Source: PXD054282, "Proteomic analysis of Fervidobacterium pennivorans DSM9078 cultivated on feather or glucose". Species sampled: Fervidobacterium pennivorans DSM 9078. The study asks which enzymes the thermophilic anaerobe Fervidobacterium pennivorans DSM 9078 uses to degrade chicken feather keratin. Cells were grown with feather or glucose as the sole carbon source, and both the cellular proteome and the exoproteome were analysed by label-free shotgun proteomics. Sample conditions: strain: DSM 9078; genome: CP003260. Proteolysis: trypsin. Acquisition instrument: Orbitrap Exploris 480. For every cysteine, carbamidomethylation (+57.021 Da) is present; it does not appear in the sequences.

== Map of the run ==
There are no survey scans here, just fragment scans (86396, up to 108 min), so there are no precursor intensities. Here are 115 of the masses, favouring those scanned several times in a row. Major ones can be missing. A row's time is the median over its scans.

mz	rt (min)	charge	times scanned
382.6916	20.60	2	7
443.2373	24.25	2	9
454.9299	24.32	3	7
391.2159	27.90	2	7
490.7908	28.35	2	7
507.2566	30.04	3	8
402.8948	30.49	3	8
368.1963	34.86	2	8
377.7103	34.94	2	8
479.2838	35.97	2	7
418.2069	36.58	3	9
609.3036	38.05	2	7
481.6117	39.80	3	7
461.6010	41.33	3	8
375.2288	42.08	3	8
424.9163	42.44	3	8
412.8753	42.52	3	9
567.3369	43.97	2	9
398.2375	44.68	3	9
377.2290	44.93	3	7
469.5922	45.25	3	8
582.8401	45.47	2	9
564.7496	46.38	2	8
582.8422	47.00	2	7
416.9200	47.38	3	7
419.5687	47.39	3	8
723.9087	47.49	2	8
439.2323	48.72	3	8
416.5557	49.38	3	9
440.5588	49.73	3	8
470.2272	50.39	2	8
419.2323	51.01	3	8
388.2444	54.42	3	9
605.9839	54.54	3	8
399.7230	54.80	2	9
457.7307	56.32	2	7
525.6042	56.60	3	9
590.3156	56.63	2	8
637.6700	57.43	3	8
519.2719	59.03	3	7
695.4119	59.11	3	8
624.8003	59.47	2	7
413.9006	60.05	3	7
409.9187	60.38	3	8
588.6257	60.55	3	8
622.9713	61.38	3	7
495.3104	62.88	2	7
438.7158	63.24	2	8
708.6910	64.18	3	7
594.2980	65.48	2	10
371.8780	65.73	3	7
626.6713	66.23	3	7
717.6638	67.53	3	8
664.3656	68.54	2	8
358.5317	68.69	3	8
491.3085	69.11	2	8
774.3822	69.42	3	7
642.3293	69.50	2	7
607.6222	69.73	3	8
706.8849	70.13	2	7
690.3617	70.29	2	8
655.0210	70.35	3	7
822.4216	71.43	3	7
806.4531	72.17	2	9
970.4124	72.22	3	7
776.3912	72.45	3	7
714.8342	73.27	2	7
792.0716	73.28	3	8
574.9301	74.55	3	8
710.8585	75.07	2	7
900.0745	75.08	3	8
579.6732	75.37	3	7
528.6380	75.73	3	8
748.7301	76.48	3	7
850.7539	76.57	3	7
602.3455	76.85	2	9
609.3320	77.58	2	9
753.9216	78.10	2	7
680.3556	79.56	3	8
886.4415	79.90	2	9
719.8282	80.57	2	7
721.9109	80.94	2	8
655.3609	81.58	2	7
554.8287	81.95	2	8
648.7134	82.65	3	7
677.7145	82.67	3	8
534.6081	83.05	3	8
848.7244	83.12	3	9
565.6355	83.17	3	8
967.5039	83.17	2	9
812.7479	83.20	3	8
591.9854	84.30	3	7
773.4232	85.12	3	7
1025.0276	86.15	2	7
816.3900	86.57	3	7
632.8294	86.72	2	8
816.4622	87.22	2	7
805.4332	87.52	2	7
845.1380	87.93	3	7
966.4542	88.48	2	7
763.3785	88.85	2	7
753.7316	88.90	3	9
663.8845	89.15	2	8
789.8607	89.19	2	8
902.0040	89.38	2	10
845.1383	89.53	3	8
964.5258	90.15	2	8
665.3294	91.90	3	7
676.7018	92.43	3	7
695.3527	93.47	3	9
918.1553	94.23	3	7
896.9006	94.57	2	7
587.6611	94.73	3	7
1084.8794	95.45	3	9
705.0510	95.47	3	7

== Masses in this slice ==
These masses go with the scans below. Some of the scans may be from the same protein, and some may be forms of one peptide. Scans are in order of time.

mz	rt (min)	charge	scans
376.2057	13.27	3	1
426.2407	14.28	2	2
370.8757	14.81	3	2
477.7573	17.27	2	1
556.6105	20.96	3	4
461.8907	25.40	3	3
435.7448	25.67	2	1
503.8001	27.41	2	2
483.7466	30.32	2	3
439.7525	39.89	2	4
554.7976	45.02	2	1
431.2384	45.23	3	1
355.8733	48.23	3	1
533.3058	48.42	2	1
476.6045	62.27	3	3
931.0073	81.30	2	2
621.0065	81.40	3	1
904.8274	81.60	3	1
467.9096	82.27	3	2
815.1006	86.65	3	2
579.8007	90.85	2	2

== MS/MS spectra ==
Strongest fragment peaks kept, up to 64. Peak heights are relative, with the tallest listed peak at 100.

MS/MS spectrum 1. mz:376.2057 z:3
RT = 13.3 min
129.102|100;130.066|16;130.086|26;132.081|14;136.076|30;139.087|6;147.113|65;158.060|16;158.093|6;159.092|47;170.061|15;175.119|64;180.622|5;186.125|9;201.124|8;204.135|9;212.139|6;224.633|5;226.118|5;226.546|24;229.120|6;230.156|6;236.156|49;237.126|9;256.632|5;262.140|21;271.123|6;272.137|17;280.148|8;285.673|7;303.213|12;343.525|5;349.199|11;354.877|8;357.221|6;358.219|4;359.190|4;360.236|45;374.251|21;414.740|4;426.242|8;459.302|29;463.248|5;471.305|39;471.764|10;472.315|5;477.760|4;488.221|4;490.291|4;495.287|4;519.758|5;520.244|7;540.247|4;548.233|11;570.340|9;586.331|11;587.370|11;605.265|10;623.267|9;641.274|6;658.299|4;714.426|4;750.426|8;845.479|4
Ion assignments:
  175.12 y1
  303.21 y2
  360.24 y3
  180.62 y3++
  459.30 y4
  230.16 y4++
  587.37 y5
  750.43 y6
  426.24 y7++
  490.29 y8++
  540.25 b4
  158.09 y1-NH3
  570.34 y5-NH3
  285.67 y5-NH3++
  212.14 b2-CH4SO
  136.08 imm. Y
Leading candidate: M[+15.9949]KTYQVGKR, probability 99%
Source protein: DNA-directed RNA polymerase subunit beta (rpoB, H9UF09)

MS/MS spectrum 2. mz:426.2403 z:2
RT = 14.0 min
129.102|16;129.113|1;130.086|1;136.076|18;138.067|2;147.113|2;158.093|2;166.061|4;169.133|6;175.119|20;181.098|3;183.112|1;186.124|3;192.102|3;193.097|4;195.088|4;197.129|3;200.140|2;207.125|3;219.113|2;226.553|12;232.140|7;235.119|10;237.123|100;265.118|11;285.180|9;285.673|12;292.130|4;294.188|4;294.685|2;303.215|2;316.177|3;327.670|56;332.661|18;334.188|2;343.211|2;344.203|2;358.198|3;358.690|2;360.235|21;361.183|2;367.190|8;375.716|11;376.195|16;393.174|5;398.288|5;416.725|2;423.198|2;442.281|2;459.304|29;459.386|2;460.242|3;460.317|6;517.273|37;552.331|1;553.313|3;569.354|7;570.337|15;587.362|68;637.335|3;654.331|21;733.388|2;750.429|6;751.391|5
Compared with scan 1, this peptide measures about 275.13 Da lighter. Shared peaks include that scan's y1, y2, y3, y4, y5 and y6. Shifted by that mass: that scan's b4 to 265.12 (b2 here).
Ion assignments:
  175.12 y1
  303.22 y2
  360.24 y3
  459.30 y4
  587.36 y5
  294.19 y5++
  750.43 y6
  375.72 y6++
  265.12 b2
  393.17 b3
  158.09 y1-NH3
  343.21 y3-NH3
  442.28 y4-NH3
  570.34 y5-NH3
  285.67 y5-NH3++
  237.12 a2
  186.12 int(GK)
  292.13 int(YQ)
  129.11 imm. R
  136.08 imm. Y
Leading candidate: TYQVGKR, probability 99%
Source protein: DNA-directed RNA polymerase subunit beta (rpoB, H9UF09)

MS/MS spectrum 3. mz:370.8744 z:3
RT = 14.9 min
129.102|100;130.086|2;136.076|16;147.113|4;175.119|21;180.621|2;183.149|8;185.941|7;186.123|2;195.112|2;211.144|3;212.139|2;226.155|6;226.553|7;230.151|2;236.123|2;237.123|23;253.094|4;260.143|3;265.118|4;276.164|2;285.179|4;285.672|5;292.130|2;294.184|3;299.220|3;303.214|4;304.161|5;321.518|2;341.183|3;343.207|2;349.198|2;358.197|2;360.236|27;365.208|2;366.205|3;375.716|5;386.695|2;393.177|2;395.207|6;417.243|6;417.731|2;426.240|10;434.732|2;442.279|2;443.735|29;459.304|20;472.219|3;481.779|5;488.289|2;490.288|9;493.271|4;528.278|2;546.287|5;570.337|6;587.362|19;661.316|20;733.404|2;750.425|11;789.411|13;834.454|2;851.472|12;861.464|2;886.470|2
Compared with scan 1, this peptide measures about 15.99 Da lighter. The peaks in common include that scan's y2, y3, y3++, y4, y5, y6, y7++ and y8++.
Ion assignments:
  175.12 y1
  303.21 y2
  360.24 y3
  180.62 y3++
  459.30 y4
  587.36 y5
  294.18 y5++
  750.43 y6
  375.72 y6++
  851.47 y7
  426.24 y7++
  490.29 y8++
  260.14 b2
  343.21 y3-NH3
  442.28 y4-NH3
  570.34 y5-NH3
  285.67 y5-NH3++
  733.40 y6-NH3
  834.45 y7-NH3
  417.73 y7-NH3++
  481.78 y8-NH3++
  393.18 int(TYQ)
  136.08 imm. Y
Leading candidate: MKTYQVGKR, probability 99%
Source protein: DNA-directed RNA polymerase subunit beta (rpoB, H9UF09)

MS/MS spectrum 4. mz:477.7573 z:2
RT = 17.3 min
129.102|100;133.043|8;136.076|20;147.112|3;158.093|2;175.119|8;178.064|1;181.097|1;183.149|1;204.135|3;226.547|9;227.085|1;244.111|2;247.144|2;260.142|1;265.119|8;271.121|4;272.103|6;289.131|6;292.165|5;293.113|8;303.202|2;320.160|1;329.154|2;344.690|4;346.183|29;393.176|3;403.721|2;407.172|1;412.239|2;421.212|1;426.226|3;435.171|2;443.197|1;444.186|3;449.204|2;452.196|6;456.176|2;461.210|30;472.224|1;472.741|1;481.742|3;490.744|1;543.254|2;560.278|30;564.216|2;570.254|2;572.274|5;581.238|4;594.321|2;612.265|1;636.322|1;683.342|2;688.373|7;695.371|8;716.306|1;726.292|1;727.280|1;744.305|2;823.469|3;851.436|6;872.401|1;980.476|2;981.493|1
Against scan 3, the neutral mass is about 156.10 Da lighter. Shared peaks include scan 3's b2. Shifted by that mass: that scan's y2 to 147.11 (y1 here), y3 to 204.14 (y2 here), y4 to 303.20 (y3 here), y6 to 594.32 (y5 here), y7 to 695.37 (y6 here).
Ion assignments:
  147.11 y1
  204.14 y2
  303.20 y3
  594.32 y5
  695.37 y6
  823.47 y7
  412.24 y7++
  260.14 b2
  129.10 y1-H2O
  403.72 y7-NH3++
  136.08 imm. Y
Leading candidate: MKTYQVGK, probability 90%
Source protein: DNA-directed RNA polymerase subunit beta (rpoB, H9UF09)
Likely interfering peptide: CKYEYKVDGNR/3 at m/z 477.89, with y1 175.12, b2 289.13, y3 346.18, b3 452.20, y4 461.21, y5 560.28, b4 581.24, y6 688.37, b5 744.31, y7 851.44, b6 872.40, y8 980.48

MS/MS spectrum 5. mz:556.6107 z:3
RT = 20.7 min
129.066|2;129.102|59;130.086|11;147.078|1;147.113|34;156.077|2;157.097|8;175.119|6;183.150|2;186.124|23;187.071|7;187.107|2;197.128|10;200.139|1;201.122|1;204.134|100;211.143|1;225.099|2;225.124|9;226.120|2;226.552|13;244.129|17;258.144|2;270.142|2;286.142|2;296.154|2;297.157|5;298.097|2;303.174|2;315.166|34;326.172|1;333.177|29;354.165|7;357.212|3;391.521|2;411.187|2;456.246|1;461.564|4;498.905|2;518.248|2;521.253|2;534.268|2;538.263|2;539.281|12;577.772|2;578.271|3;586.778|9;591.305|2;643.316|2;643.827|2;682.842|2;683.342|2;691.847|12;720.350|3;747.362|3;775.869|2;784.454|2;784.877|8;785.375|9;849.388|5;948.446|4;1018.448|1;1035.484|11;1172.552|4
Ion assignments:
  175.12 y1
  303.17 y2
  591.31 y4
  296.15 y4++
  720.35 y5
  849.39 y6
  948.45 y7
  1035.48 y8
  518.25 y8++
  1172.55 y9
  586.78 y9++
  643.32 y10++
  691.85 y11++
  461.56 y11+++
  784.88 y13++
  157.10 b2
  286.14 b3
  747.36 b13++
  1018.45 y8-NH3
  577.77 y9-H2O++
  578.27 y9-NH3++
  682.84 y11-H2O++
  683.34 y11-NH3++
  775.87 y13-H2O++
  129.10 a2
  258.14 a3
  785.38 y13++ 13C
Leading candidate: VGEPLHSVEECKQR, probability 99%
Source protein: DNA-directed RNA polymerase subunit beta (rpoB, H9UF09)

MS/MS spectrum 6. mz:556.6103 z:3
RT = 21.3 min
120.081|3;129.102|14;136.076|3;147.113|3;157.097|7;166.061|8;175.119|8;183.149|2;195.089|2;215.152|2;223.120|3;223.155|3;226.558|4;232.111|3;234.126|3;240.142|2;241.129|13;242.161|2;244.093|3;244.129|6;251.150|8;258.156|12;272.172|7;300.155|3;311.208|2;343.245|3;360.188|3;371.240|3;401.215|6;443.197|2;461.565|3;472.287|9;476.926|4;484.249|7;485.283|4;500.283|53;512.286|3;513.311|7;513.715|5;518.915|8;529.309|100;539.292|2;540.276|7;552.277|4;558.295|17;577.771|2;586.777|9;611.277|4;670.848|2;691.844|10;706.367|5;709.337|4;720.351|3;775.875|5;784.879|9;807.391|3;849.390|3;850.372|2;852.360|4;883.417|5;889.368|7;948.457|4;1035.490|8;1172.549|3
The same precursor as scan 5. Recurring here: scan 5's y6, y7, y8, y9, y9++, y11++, y11+++ and y13++.
Ion assignments:
  175.12 y1
  720.35 y5
  849.39 y6
  948.46 y7
  1035.49 y8
  1172.55 y9
  586.78 y9++
  691.84 y11++
  461.57 y11+++
  784.88 y13++
  157.10 b2
  577.77 y9-H2O++
  775.88 y13-H2O++
  401.22 b8-H2O++
  129.10 a2
Leading candidate: VGEPLHSVEECKQR, probability 99%
Source protein: DNA-directed RNA polymerase subunit beta (rpoB, H9UF09)

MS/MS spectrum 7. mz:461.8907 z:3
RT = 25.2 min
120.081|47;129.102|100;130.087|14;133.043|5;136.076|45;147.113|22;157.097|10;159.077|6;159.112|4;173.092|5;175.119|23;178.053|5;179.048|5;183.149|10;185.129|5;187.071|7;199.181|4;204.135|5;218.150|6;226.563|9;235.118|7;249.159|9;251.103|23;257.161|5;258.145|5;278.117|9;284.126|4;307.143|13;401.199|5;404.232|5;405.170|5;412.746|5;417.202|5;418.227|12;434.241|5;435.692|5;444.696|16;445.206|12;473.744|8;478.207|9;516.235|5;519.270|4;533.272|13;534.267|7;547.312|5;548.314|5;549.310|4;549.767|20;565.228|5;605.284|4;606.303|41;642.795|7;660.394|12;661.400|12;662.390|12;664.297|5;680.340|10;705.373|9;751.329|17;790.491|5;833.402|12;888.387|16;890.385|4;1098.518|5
Against scan 6, the neutral mass is about 284.16 Da lighter. The peaks in common include that scan's b2. Moved by the same mass, divided by the ion's charge: that scan's y6 to 565.23 (y4 here), y7 to 664.30 (y5 here), y8 to 751.33 (y6 here), y9 to 888.39 (y7 here), y9++ to 444.70 (y7++ here).
Ion assignments:
  147.11 y1
  307.14 y2
  565.23 y4
  664.30 y5
  751.33 y6
  888.39 y7
  444.70 y7++
  1098.52 y9
  549.77 y9++
  642.80 y11++
  157.10 b2
  130.09 y1-NH3
  435.69 y7-H2O++
  605.28 y10-H2O++
  129.10 a2
  258.15 a3
  284.13 int(GEP)
  133.04 imm. C(cam)
Leading candidate: VGEPLHSVEECK, probability 99%
Source protein: DNA-directed RNA polymerase subunit beta (rpoB, H9UF09)

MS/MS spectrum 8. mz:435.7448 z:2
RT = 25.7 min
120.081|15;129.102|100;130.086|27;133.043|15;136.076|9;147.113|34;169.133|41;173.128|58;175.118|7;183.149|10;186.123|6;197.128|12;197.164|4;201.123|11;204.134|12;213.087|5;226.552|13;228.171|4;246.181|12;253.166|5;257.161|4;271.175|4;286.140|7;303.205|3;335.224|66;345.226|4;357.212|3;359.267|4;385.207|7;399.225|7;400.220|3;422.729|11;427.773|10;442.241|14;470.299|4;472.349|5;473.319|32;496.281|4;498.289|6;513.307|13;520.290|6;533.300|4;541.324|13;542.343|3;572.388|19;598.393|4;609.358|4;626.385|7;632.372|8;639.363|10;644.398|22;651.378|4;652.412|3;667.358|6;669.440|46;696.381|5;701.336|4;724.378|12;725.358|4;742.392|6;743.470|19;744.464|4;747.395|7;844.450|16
Ion assignments:
  147.11 y1
  204.13 y2
  520.29 b4
  667.36 b5
  724.38 b6
  129.10 y1-H2O
  130.09 y1-NH3
  186.12 y2-H2O
  253.17 b2-NH3
  639.36 a5
  696.38 a6
  120.08 imm. F
  136.08 imm. Y
Leading candidate: IRYSFGK, probability 90%
Source protein: DNA-directed RNA polymerase subunit beta (rpoB, H9UF09)

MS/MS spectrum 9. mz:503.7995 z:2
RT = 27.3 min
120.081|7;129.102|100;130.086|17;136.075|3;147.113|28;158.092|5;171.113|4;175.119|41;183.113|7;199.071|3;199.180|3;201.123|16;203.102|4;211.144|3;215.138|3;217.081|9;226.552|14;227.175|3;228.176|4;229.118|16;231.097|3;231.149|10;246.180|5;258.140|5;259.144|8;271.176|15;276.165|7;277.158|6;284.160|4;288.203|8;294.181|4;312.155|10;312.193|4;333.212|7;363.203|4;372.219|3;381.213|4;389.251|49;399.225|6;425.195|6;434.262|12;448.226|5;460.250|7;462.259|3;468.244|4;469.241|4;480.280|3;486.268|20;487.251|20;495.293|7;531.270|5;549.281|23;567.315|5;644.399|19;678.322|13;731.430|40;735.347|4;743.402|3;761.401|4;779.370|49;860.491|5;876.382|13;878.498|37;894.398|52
Ion assignments:
  147.11 y1
  246.18 y2
  333.21 y3
  434.26 y4
  644.40 y6
  731.43 y7
  878.50 y8
  363.20 b3
  460.25 b4
  381.21 b7++
  860.49 b8
  129.10 y1-H2O
  130.09 y1-NH3
  259.14 b2-NH3
  743.40 b7-H2O
  495.29 precursor-NH3++
  294.18 int(PIT-H2O)
  312.19 int(PIT)
  399.23 int(SPIT)
  120.08 imm. F
Leading candidate: KFSPITSVK, probability 99%
Source protein: DNA-directed RNA polymerase subunit beta (rpoB, H9UF09)
Likely interfering peptide: IDTETCLR/2 at m/z 504.24, with y1 175.12, b2 229.12, y2 288.20, y4 549.28, y5 678.32, y6 779.37, y7 894.40

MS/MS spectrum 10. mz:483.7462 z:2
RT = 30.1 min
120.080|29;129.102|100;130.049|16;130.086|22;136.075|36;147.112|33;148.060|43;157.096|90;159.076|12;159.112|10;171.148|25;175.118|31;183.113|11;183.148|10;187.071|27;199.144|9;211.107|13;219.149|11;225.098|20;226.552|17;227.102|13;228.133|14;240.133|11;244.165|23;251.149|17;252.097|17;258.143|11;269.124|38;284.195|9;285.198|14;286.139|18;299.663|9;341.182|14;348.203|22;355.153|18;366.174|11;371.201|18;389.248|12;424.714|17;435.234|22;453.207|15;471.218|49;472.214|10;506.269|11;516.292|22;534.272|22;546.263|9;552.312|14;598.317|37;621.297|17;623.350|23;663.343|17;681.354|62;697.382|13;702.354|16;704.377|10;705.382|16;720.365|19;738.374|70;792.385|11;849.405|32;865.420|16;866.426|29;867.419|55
Against scan 7, the neutral mass is about 417.17 Da lighter. Recurring here: that scan's b2. Shifted by that mass, divided by the ion's charge: scan 7's y4 to 148.06 (y1 here), y7 to 471.22 (y4 here), y9 to 681.35 (y6 here), y9++ to 341.18 (y6++ here).
Ion assignments:
  148.06 y1
  471.22 y4
  681.35 y6
  341.18 y6++
  867.42 y8
  157.10 b2
  286.14 b3
  720.37 b7
  130.05 y1-H2O
  453.21 y4-H2O
  663.34 y6-H2O
  792.39 y7-H2O
  849.41 y8-H2O
  702.35 b7-H2O
  129.10 a2
  258.14 a3
  348.20 int(PLH)
  435.23 int(PLHS)
Leading candidate: VGEPLHSVE, probability 99%
Source protein: DNA-directed RNA polymerase subunit beta (rpoB, H9UF09)

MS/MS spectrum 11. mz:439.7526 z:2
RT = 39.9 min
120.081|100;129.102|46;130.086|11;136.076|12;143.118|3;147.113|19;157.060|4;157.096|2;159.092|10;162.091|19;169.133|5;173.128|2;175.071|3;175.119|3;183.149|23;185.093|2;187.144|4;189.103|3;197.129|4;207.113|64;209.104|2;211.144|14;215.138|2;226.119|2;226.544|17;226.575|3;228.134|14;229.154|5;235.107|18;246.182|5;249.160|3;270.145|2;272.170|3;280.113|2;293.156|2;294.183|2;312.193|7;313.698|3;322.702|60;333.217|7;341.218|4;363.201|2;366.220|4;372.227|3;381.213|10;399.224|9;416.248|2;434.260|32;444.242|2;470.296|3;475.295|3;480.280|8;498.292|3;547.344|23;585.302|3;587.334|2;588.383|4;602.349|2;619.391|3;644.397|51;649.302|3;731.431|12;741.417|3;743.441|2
Relative to scan 9, this peptide measures about 128.09 Da lighter. Shared peaks include that scan's y1, y2, y4, y6 and y7. Shifted by that mass: that scan's b3 to 235.11 (b2 here).
Ion assignments:
  147.11 y1
  246.18 y2
  434.26 y4
  547.34 y5
  644.40 y6
  322.70 y6++
  731.43 y7
  366.22 y7++
  235.11 b2
  129.10 y1-H2O
  130.09 y1-NH3
  229.15 y2-NH3
  416.25 y4-H2O
  313.70 y6-H2O++
  207.11 a2
  157.10 int(SP-CO)
  183.15 int(PI-CO)
  185.09 int(SP)
  187.14 int(IT-CO)
  197.13 int(IT-H2O)
  211.14 int(PI)
  215.14 int(IT)
  294.18 int(PIT-H2O)
  312.19 int(PIT)
  399.22 int(SPIT)
  498.29 int(PITSV)
  120.08 imm. F
Leading candidate: FSPITSVK, probability 99%
Source protein: DNA-directed RNA polymerase subunit beta (rpoB, H9UF09)

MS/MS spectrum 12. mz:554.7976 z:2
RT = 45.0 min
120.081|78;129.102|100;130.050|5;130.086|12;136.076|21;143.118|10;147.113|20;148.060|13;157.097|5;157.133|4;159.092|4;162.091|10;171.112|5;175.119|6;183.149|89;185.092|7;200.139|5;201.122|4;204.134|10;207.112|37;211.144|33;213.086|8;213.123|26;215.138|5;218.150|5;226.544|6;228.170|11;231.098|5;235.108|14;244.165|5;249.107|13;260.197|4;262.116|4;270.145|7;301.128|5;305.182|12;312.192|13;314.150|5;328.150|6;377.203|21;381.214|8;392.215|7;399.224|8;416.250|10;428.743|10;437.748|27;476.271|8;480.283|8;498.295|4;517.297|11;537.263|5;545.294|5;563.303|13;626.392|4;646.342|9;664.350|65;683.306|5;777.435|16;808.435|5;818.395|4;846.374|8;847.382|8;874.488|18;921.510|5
Relative to scan 11, this peptide measures about 230.09 Da heavier. Shared peaks include that scan's b2. Shifted by that mass: that scan's y1 to 377.20 (y3 here), y2 to 476.27 (y4 here), y4 to 664.35 (y6 here), y5 to 777.44 (y7 here), y6 to 874.49 (y8 here).
Ion assignments:
  148.06 y1
  249.11 y2
  377.20 y3
  476.27 y4
  563.30 y5
  664.35 y6
  777.44 y7
  874.49 y8
  437.75 y8++
  235.11 b2
  130.05 y1-H2O
  231.10 y2-H2O
  545.29 y5-H2O
  646.34 y6-H2O
  428.74 y8-H2O++
  314.15 b3-H2O
  207.11 a2
  312.19 int(PIT)
  399.22 int(SPIT)
  416.25 int(TSVK)
  498.30 int(PITSV)
  120.08 imm. F
Leading candidate: FSPITSVKTE, probability 99%
Source protein: DNA-directed RNA polymerase subunit beta (rpoB, H9UF09)

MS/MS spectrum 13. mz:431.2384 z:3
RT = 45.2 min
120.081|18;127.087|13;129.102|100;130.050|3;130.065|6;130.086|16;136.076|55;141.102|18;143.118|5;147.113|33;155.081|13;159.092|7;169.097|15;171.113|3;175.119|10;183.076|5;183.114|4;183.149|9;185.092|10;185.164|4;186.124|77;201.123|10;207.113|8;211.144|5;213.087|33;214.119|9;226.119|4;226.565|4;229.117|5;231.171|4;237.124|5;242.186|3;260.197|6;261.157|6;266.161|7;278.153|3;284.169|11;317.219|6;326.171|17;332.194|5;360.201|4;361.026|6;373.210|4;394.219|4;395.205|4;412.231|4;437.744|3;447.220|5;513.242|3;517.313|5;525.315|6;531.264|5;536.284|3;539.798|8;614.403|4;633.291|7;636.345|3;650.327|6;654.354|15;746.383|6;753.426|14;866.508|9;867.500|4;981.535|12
Ion assignments:
  147.11 y1
  284.17 y2
  412.23 y3
  525.32 y4
  654.35 y5
  753.43 y6
  866.51 y7
  981.54 y8
  539.80 y9++
  360.20 y9+++
  214.12 b2
  129.10 y1-H2O
  130.09 y1-NH3
  266.16 y2-H2O
  394.22 y3-H2O
  395.21 y3-NH3
  636.35 y5-H2O
  186.12 a2
  326.17 int(PDL)
Leading candidate: NVPDLVEIQHK, probability 99%
Source protein: DNA-directed RNA polymerase subunit beta (rpoB, H9UF09)

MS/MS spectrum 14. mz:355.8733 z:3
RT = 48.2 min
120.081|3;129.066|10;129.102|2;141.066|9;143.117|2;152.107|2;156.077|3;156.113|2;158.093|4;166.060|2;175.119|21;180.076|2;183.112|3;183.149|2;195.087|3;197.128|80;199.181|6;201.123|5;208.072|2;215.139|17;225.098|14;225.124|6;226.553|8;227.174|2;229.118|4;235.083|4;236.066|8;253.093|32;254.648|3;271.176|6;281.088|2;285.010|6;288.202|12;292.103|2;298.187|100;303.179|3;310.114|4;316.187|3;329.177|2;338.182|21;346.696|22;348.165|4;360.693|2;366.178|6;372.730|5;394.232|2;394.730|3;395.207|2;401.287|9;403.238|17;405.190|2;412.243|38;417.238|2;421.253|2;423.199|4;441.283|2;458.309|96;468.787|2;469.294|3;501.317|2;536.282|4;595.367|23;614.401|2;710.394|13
Ion assignments:
  175.12 y1
  288.20 y2
  401.29 y3
  458.31 y4
  595.37 y5
  298.19 y5++
  710.39 y6
  412.24 y7++
  468.79 y8++
  158.09 y1-NH3
  271.18 y2-NH3
  441.28 y4-NH3
  346.70 y6-H2O++
  403.24 y7-H2O++
  225.12 b2-H2O
  215.14 a2
  195.09 int(HG)
  199.18 int(LL-CO)
  201.12 int(LD-CO)
  225.10 int(DH-CO)
  227.17 int(LL)
  229.12 int(LD)
  253.09 int(DH)
  310.11 int(DHG)
  366.18 int(LDH)
  421.25 int(HGIL)
  423.20 int(LDHG)
Leading candidate: ELLDHGILR, probability 99%
Source protein: DNA-directed RNA polymerase subunit beta (rpoB, H9UF09)

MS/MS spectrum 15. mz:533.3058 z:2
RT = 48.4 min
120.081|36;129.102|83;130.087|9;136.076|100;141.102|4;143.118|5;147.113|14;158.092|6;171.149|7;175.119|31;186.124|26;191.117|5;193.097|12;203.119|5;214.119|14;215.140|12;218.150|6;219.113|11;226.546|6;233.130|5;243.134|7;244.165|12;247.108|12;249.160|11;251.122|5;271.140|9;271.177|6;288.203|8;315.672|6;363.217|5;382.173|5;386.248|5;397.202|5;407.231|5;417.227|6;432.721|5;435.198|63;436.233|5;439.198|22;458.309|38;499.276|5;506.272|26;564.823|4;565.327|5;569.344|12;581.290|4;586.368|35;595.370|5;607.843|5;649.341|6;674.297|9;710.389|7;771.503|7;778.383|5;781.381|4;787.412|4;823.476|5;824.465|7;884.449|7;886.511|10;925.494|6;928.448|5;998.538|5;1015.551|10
Same neutral mass as scan 14, in a different charge state and at about the same time. Recurring here: scan 14's y1, y2, y4, y5 and y6.
Ion assignments:
  175.12 y1
  288.20 y2
  458.31 y4
  595.37 y5
  710.39 y6
  823.48 y7
  243.13 b2
  158.09 y1-NH3
  271.18 y2-NH3
  215.14 a2
Leading candidate: ELLDHGILR, probability 99%
Source protein: DNA-directed RNA polymerase subunit beta (rpoB, H9UF09)

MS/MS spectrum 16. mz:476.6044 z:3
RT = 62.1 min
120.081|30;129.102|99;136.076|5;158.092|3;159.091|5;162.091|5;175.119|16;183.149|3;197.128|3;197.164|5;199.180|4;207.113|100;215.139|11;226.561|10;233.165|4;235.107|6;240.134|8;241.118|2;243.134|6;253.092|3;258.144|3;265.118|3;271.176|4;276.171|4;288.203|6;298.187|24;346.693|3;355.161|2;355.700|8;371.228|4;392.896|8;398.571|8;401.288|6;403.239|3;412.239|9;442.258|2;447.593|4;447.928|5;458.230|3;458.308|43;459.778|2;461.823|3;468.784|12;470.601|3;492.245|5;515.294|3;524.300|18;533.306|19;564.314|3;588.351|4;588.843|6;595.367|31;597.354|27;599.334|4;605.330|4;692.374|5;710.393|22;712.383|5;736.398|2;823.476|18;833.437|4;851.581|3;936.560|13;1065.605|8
Against scan 14, this peptide measures about 362.19 Da heavier. Shared peaks include that scan's y2, y3, y4, y5, y5++, y6, y7++ and y8++.
Ion assignments:
  175.12 y1
  288.20 y2
  401.29 y3
  458.31 y4
  595.37 y5
  298.19 y5++
  710.39 y6
  355.70 y6++
  823.48 y7
  412.24 y7++
  936.56 y8
  468.78 y8++
  1065.61 y9
  533.31 y9++
  597.35 y10++
  398.57 y10+++
  447.59 y11+++
  235.11 b2
  492.25 b4
  605.33 b5
  833.44 b7
  158.09 y1-NH3
  271.18 y2-NH3
  346.69 y6-H2O++
  403.24 y7-H2O++
  459.78 y8-H2O++
  524.30 y9-H2O++
  588.35 y10-H2O++
  588.84 y10-NH3++
  207.11 a2
  470.60 precursor-H2O+++
  215.14 int(EL-CO)
  240.13 int(KE-H2O)
  243.13 int(EL)
  253.09 int(DH)
  258.14 int(KE)
  276.17 int(FK)
  371.23 int(KEL)
  120.08 imm. F
  447.93 y11+++ 13C
Leading candidate: SFKELLDHGILR, probability 99%
Source protein: DNA-directed RNA polymerase subunit beta (rpoB, H9UF09)

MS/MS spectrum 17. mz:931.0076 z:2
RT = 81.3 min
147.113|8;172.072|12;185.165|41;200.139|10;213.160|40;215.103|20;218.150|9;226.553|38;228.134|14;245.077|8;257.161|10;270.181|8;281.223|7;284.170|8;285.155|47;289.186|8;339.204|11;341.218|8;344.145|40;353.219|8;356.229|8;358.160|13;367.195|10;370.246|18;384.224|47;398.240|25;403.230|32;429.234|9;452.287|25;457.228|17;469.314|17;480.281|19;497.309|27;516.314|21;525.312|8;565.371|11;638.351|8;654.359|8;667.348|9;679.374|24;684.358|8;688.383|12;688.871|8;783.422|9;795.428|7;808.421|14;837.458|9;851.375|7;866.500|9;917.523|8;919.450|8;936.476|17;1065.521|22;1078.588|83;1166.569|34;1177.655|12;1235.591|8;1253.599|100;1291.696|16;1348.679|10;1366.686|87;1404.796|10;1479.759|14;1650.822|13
Relative to scan 13, the neutral mass is about 569.31 Da heavier. Shared peaks include scan 13's y1, y2, y4, y5 and y7. Shifted by that mass: scan 13's b2 to 783.42 (b7 here).
Ion assignments:
  147.11 y1
  284.17 y2
  525.31 y4
  654.36 y5
  866.50 y7
  1078.59 y9
  1177.66 y10
  1291.70 y11
  1404.80 y12
  215.10 b2
  344.15 b3
  457.23 b4
  684.36 b6
  783.42 b7
  429.23 a4
  341.22 int(ILN)
  358.16 int(DEI)
Leading candidate: VDEILNVPDLVEIQHK, probability 99%
Source protein: DNA-directed RNA polymerase subunit beta (rpoB, H9UF09)

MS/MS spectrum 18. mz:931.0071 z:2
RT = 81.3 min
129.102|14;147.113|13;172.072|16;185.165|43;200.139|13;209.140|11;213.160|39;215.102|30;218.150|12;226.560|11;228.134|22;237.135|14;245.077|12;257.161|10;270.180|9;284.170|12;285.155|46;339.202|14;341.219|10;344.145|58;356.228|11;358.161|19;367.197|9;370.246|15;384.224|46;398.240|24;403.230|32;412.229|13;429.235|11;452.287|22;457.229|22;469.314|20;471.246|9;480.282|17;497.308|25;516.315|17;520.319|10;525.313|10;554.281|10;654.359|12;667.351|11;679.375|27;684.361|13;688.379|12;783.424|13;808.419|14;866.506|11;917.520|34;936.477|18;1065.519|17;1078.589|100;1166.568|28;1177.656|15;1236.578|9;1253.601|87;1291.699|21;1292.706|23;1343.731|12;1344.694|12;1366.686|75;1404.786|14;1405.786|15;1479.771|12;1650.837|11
Same precursor as scan 17 and at about the same time. The peaks in common include that scan's y2, y4, y5, y7, y9, y10, y11 and y12.
Ion assignments:
  147.11 y1
  284.17 y2
  412.23 y3
  525.31 y4
  654.36 y5
  866.51 y7
  1078.59 y9
  1177.66 y10
  1291.70 y11
  1404.79 y12
  215.10 b2
  344.15 b3
  457.23 b4
  684.36 b6
  783.42 b7
  129.10 y1-H2O
  429.24 a4
  341.22 int(ILN)
  358.16 int(DEI)
  471.25 int(DEIL)
  554.28 int(PDLVE)
  1292.71 y11 13C
  1405.79 y12 13C
Leading candidate: VDEILNVPDLVEIQHK, probability 99%
Source protein: DNA-directed RNA polymerase subunit beta (rpoB, H9UF09)

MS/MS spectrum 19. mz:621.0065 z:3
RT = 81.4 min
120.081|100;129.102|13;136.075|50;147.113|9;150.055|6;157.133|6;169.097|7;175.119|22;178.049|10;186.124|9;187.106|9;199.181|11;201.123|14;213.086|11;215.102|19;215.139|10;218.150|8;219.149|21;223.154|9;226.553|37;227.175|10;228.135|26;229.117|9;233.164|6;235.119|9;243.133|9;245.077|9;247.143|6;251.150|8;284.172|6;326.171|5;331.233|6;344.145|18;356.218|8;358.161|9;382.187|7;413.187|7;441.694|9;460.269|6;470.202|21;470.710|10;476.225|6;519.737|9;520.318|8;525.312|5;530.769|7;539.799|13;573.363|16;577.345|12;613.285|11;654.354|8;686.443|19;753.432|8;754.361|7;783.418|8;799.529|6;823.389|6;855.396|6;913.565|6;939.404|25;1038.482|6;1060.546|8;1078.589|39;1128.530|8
The same neutral mass as scan 18, in a different charge state and at about the same time. Recurring here: that scan's b2, b3, b7, y1, y2, y4, y5 and y9.
Ion assignments:
  147.11 y1
  284.17 y2
  525.31 y4
  654.35 y5
  753.43 y6
  1078.59 y9
  539.80 y9++
  215.10 b2
  344.15 b3
  783.42 b7
  129.10 y1-H2O
  187.11 a2
Leading candidate: VDEILNVPDLVEIQHK, probability 99%
Source protein: DNA-directed RNA polymerase subunit beta (rpoB, H9UF09)

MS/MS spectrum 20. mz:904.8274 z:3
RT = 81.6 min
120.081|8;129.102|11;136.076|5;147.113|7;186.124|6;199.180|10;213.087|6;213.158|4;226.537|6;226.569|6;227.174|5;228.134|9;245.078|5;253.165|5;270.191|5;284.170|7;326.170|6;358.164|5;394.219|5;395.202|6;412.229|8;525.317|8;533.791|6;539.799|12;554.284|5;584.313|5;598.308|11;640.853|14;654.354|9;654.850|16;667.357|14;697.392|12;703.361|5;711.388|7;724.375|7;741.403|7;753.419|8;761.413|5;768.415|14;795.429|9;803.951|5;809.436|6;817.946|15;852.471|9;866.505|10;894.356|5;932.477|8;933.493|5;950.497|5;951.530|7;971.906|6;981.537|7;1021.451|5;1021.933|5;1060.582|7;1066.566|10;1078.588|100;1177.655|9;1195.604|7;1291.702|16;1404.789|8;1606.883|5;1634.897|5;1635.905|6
Relative to scan 17, the neutral mass is about 851.46 Da heavier. Recurring here: that scan's y2, y4, y5, y7, y9, y10, y11 and y12. Shifted by that mass: scan 17's b2 to 1066.57 (b9 here), b3 to 1195.60 (b10 here), b7 to 1634.90 (b14 here).
Ion assignments:
  147.11 y1
  284.17 y2
  412.23 y3
  525.32 y4
  654.35 y5
  753.42 y6
  866.51 y7
  981.54 y8
  1078.59 y9
  539.80 y9++
  1177.66 y10
  1291.70 y11
  1404.79 y12
  270.19 b2
  667.36 b5
  724.38 b6
  852.47 b7
  951.53 b8
  1066.57 b9
  533.79 b9++
  1195.60 b10
  598.31 b10++
  654.85 b11++
  711.39 b12++
  768.42 b13++
  1634.90 b14
  817.95 b14++
  129.10 y1-H2O
  394.22 y3-H2O
  395.20 y3-NH3
  1060.58 y9-H2O
  253.17 b2-NH3
  809.44 b14-NH3++
  1606.88 a14
  186.12 int(GK)
  199.18 int(IL-CO)
  213.09 int(PD)
  213.16 int(LV)
  227.17 int(IL)
  228.13 int(LN)
  245.08 int(DE)
  326.17 int(PDL)
  554.28 int(PDLVE)
  120.08 imm. F
  136.08 imm. Y
  1635.91 b14 13C
Leading candidate: IRYSFGKVDEILNVPDLVEIQHK, probability 99%
Source protein: DNA-directed RNA polymerase subunit beta (rpoB, H9UF09)

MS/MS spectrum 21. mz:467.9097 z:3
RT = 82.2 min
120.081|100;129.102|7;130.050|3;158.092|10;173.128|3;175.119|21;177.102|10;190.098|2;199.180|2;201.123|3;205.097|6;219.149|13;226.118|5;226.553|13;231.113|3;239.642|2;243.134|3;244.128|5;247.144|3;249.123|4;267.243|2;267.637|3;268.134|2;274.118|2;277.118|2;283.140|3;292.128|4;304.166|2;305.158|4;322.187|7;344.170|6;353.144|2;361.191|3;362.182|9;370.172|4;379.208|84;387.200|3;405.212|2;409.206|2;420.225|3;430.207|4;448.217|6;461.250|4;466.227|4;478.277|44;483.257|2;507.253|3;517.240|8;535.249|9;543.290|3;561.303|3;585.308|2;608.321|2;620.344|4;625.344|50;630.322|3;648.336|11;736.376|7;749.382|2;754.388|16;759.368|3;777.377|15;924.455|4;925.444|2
Ion assignments:
  175.12 y1
  322.19 y2
  379.21 y3
  478.28 y4
  239.64 y4++
  625.34 y5
  754.39 y6
  244.13 b2
  448.22 b4
  535.25 b5
  648.34 b6
  777.38 b7
  158.09 y1-NH3
  305.16 y2-NH3
  362.18 y3-NH3
  461.25 y4-NH3
  608.32 y5-NH3
  736.38 y6-H2O
  226.12 b2-H2O
  283.14 b3-H2O
  430.21 b4-H2O
  517.24 b5-H2O
  630.32 b6-H2O
  759.37 b7-H2O
  420.23 a4
  507.25 a5
  620.34 a6
  749.38 a7
  173.13 int(SL-CO)
  177.10 int(GF-CO)
  201.12 int(SL)
  205.10 int(GF)
  219.15 int(FV-CO)
  243.13 int(LE)
  247.14 int(FV)
  249.12 int(EF-CO)
  274.12 int(GFS-H2O)
  277.12 int(EF)
  292.13 int(GFS)
  304.17 int(FVG)
  405.21 int(GFSL)
  120.08 imm. F
Leading candidate: DKGFSLEFVGFR, probability 99%
Source protein: DNA-directed RNA polymerase subunit beta (rpoB, H9UF09)

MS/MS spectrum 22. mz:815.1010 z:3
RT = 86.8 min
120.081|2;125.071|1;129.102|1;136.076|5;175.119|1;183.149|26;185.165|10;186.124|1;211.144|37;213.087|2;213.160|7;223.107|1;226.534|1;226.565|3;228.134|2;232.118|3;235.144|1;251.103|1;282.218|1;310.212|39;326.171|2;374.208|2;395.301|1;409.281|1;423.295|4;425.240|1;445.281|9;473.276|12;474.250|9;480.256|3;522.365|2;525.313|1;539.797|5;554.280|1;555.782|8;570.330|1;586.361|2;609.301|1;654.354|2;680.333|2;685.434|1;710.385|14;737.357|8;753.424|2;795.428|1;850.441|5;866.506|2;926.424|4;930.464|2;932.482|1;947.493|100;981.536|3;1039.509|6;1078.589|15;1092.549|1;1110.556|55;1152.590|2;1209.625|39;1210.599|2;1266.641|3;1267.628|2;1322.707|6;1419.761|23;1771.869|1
Relative to scan 20, the neutral mass is about 269.18 Da lighter. The peaks in common include that scan's y4, y5, y6, y7, y8, y9 and y9++. Shifted by that mass: that scan's b10 to 926.42 (b8 here).
Ion assignments:
  525.31 y4
  654.35 y5
  753.42 y6
  866.51 y7
  981.54 y8
  1078.59 y9
  539.80 y9++
  251.10 b2
  926.42 b8
  1039.51 b9
  1152.59 b10
  1266.64 b11
  129.10 y1-H2O
  223.11 a2
  120.08 imm. F
  136.08 imm. Y
Leading candidate: YSFGKVDEILNVPDLVEIQHK, probability 90%
Source protein: DNA-directed RNA polymerase subunit beta (rpoB, H9UF09)

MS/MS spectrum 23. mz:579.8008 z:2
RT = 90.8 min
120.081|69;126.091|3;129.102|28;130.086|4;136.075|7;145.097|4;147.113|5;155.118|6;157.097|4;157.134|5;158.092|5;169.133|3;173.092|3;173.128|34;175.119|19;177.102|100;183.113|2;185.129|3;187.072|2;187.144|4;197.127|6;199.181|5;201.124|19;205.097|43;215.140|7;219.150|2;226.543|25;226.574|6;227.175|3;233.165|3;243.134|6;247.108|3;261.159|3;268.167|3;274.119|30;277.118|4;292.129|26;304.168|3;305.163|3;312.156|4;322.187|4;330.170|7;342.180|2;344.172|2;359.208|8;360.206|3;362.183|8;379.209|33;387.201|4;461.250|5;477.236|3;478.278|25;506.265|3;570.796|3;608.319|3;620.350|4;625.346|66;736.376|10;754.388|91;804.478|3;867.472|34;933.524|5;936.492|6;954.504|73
Compared with scan 21, this peptide measures about 243.12 Da lighter. The peaks in common include that scan's y1, y2, y3, y4, y5 and y6. Moved by the same mass: that scan's b4 to 205.10 (b2 here), b5 to 292.13 (b3 here).
Ion assignments:
  175.12 y1
  322.19 y2
  379.21 y3
  478.28 y4
  625.35 y5
  754.39 y6
  867.47 y7
  954.50 y8
  205.10 b2
  292.13 b3
  158.09 y1-NH3
  305.16 y2-NH3
  362.18 y3-NH3
  461.25 y4-NH3
  608.32 y5-NH3
  736.38 y6-H2O
  936.49 y8-H2O
  274.12 b3-H2O
  387.20 b4-H2O
  177.10 a2
  570.80 precursor-H2O++
  129.10 int(VG-CO)
  157.10 int(VG)
  173.13 int(SL-CO)
  183.11 int(SL-H2O)
  201.12 int(SL)
  215.14 int(LE-CO)
  243.13 int(LE)
  277.12 int(EF)
  304.17 int(FVG)
  477.24 int(FSLE)
  120.08 imm. F
Leading candidate: GFSLEFVGFR, probability 99%
Source protein: DNA-directed RNA polymerase subunit beta (rpoB, H9UF09)

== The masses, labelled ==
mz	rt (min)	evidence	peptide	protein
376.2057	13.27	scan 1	M[+15.9949]KTYQVGKR	rpoB
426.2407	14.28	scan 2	TYQVGKR	rpoB
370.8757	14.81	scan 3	MKTYQVGKR	rpoB
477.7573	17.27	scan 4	MKTYQVGK	rpoB
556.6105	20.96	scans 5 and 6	VGEPLHSVEECKQR	rpoB
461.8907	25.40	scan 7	VGEPLHSVEECK	rpoB
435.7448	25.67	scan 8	IRYSFGK	rpoB
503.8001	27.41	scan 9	KFSPITSVK	rpoB
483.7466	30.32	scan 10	VGEPLHSVE	rpoB
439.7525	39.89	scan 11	FSPITSVK	rpoB
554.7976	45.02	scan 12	FSPITSVKTE	rpoB
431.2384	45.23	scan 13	NVPDLVEIQHK	rpoB
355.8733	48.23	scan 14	ELLDHGILR	rpoB
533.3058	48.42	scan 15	ELLDHGILR	rpoB
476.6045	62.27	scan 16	SFKELLDHGILR	rpoB
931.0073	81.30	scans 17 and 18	VDEILNVPDLVEIQHK	rpoB
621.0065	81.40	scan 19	VDEILNVPDLVEIQHK	rpoB
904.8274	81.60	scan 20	IRYSFGKVDEILNVPDLVEIQHK	rpoB
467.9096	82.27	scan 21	DKGFSLEFVGFR	rpoB
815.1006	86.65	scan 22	YSFGKVDEILNVPDLVEIQHK	rpoB
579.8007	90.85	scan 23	GFSLEFVGFR	rpoB

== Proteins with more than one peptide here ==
- Scans 1, 2, 3, 4, 5, 6, 7, 8, 9, 10, 11, 12, 13, 14, 15, 16, 17, 18, 19, 20, 21, 22 and 23: 18 peptides of DNA-directed RNA polymerase subunit beta (rpoB, H9UF09). These scans cover residues 1-44, 48-58 and 62-87 of its 1182 residues.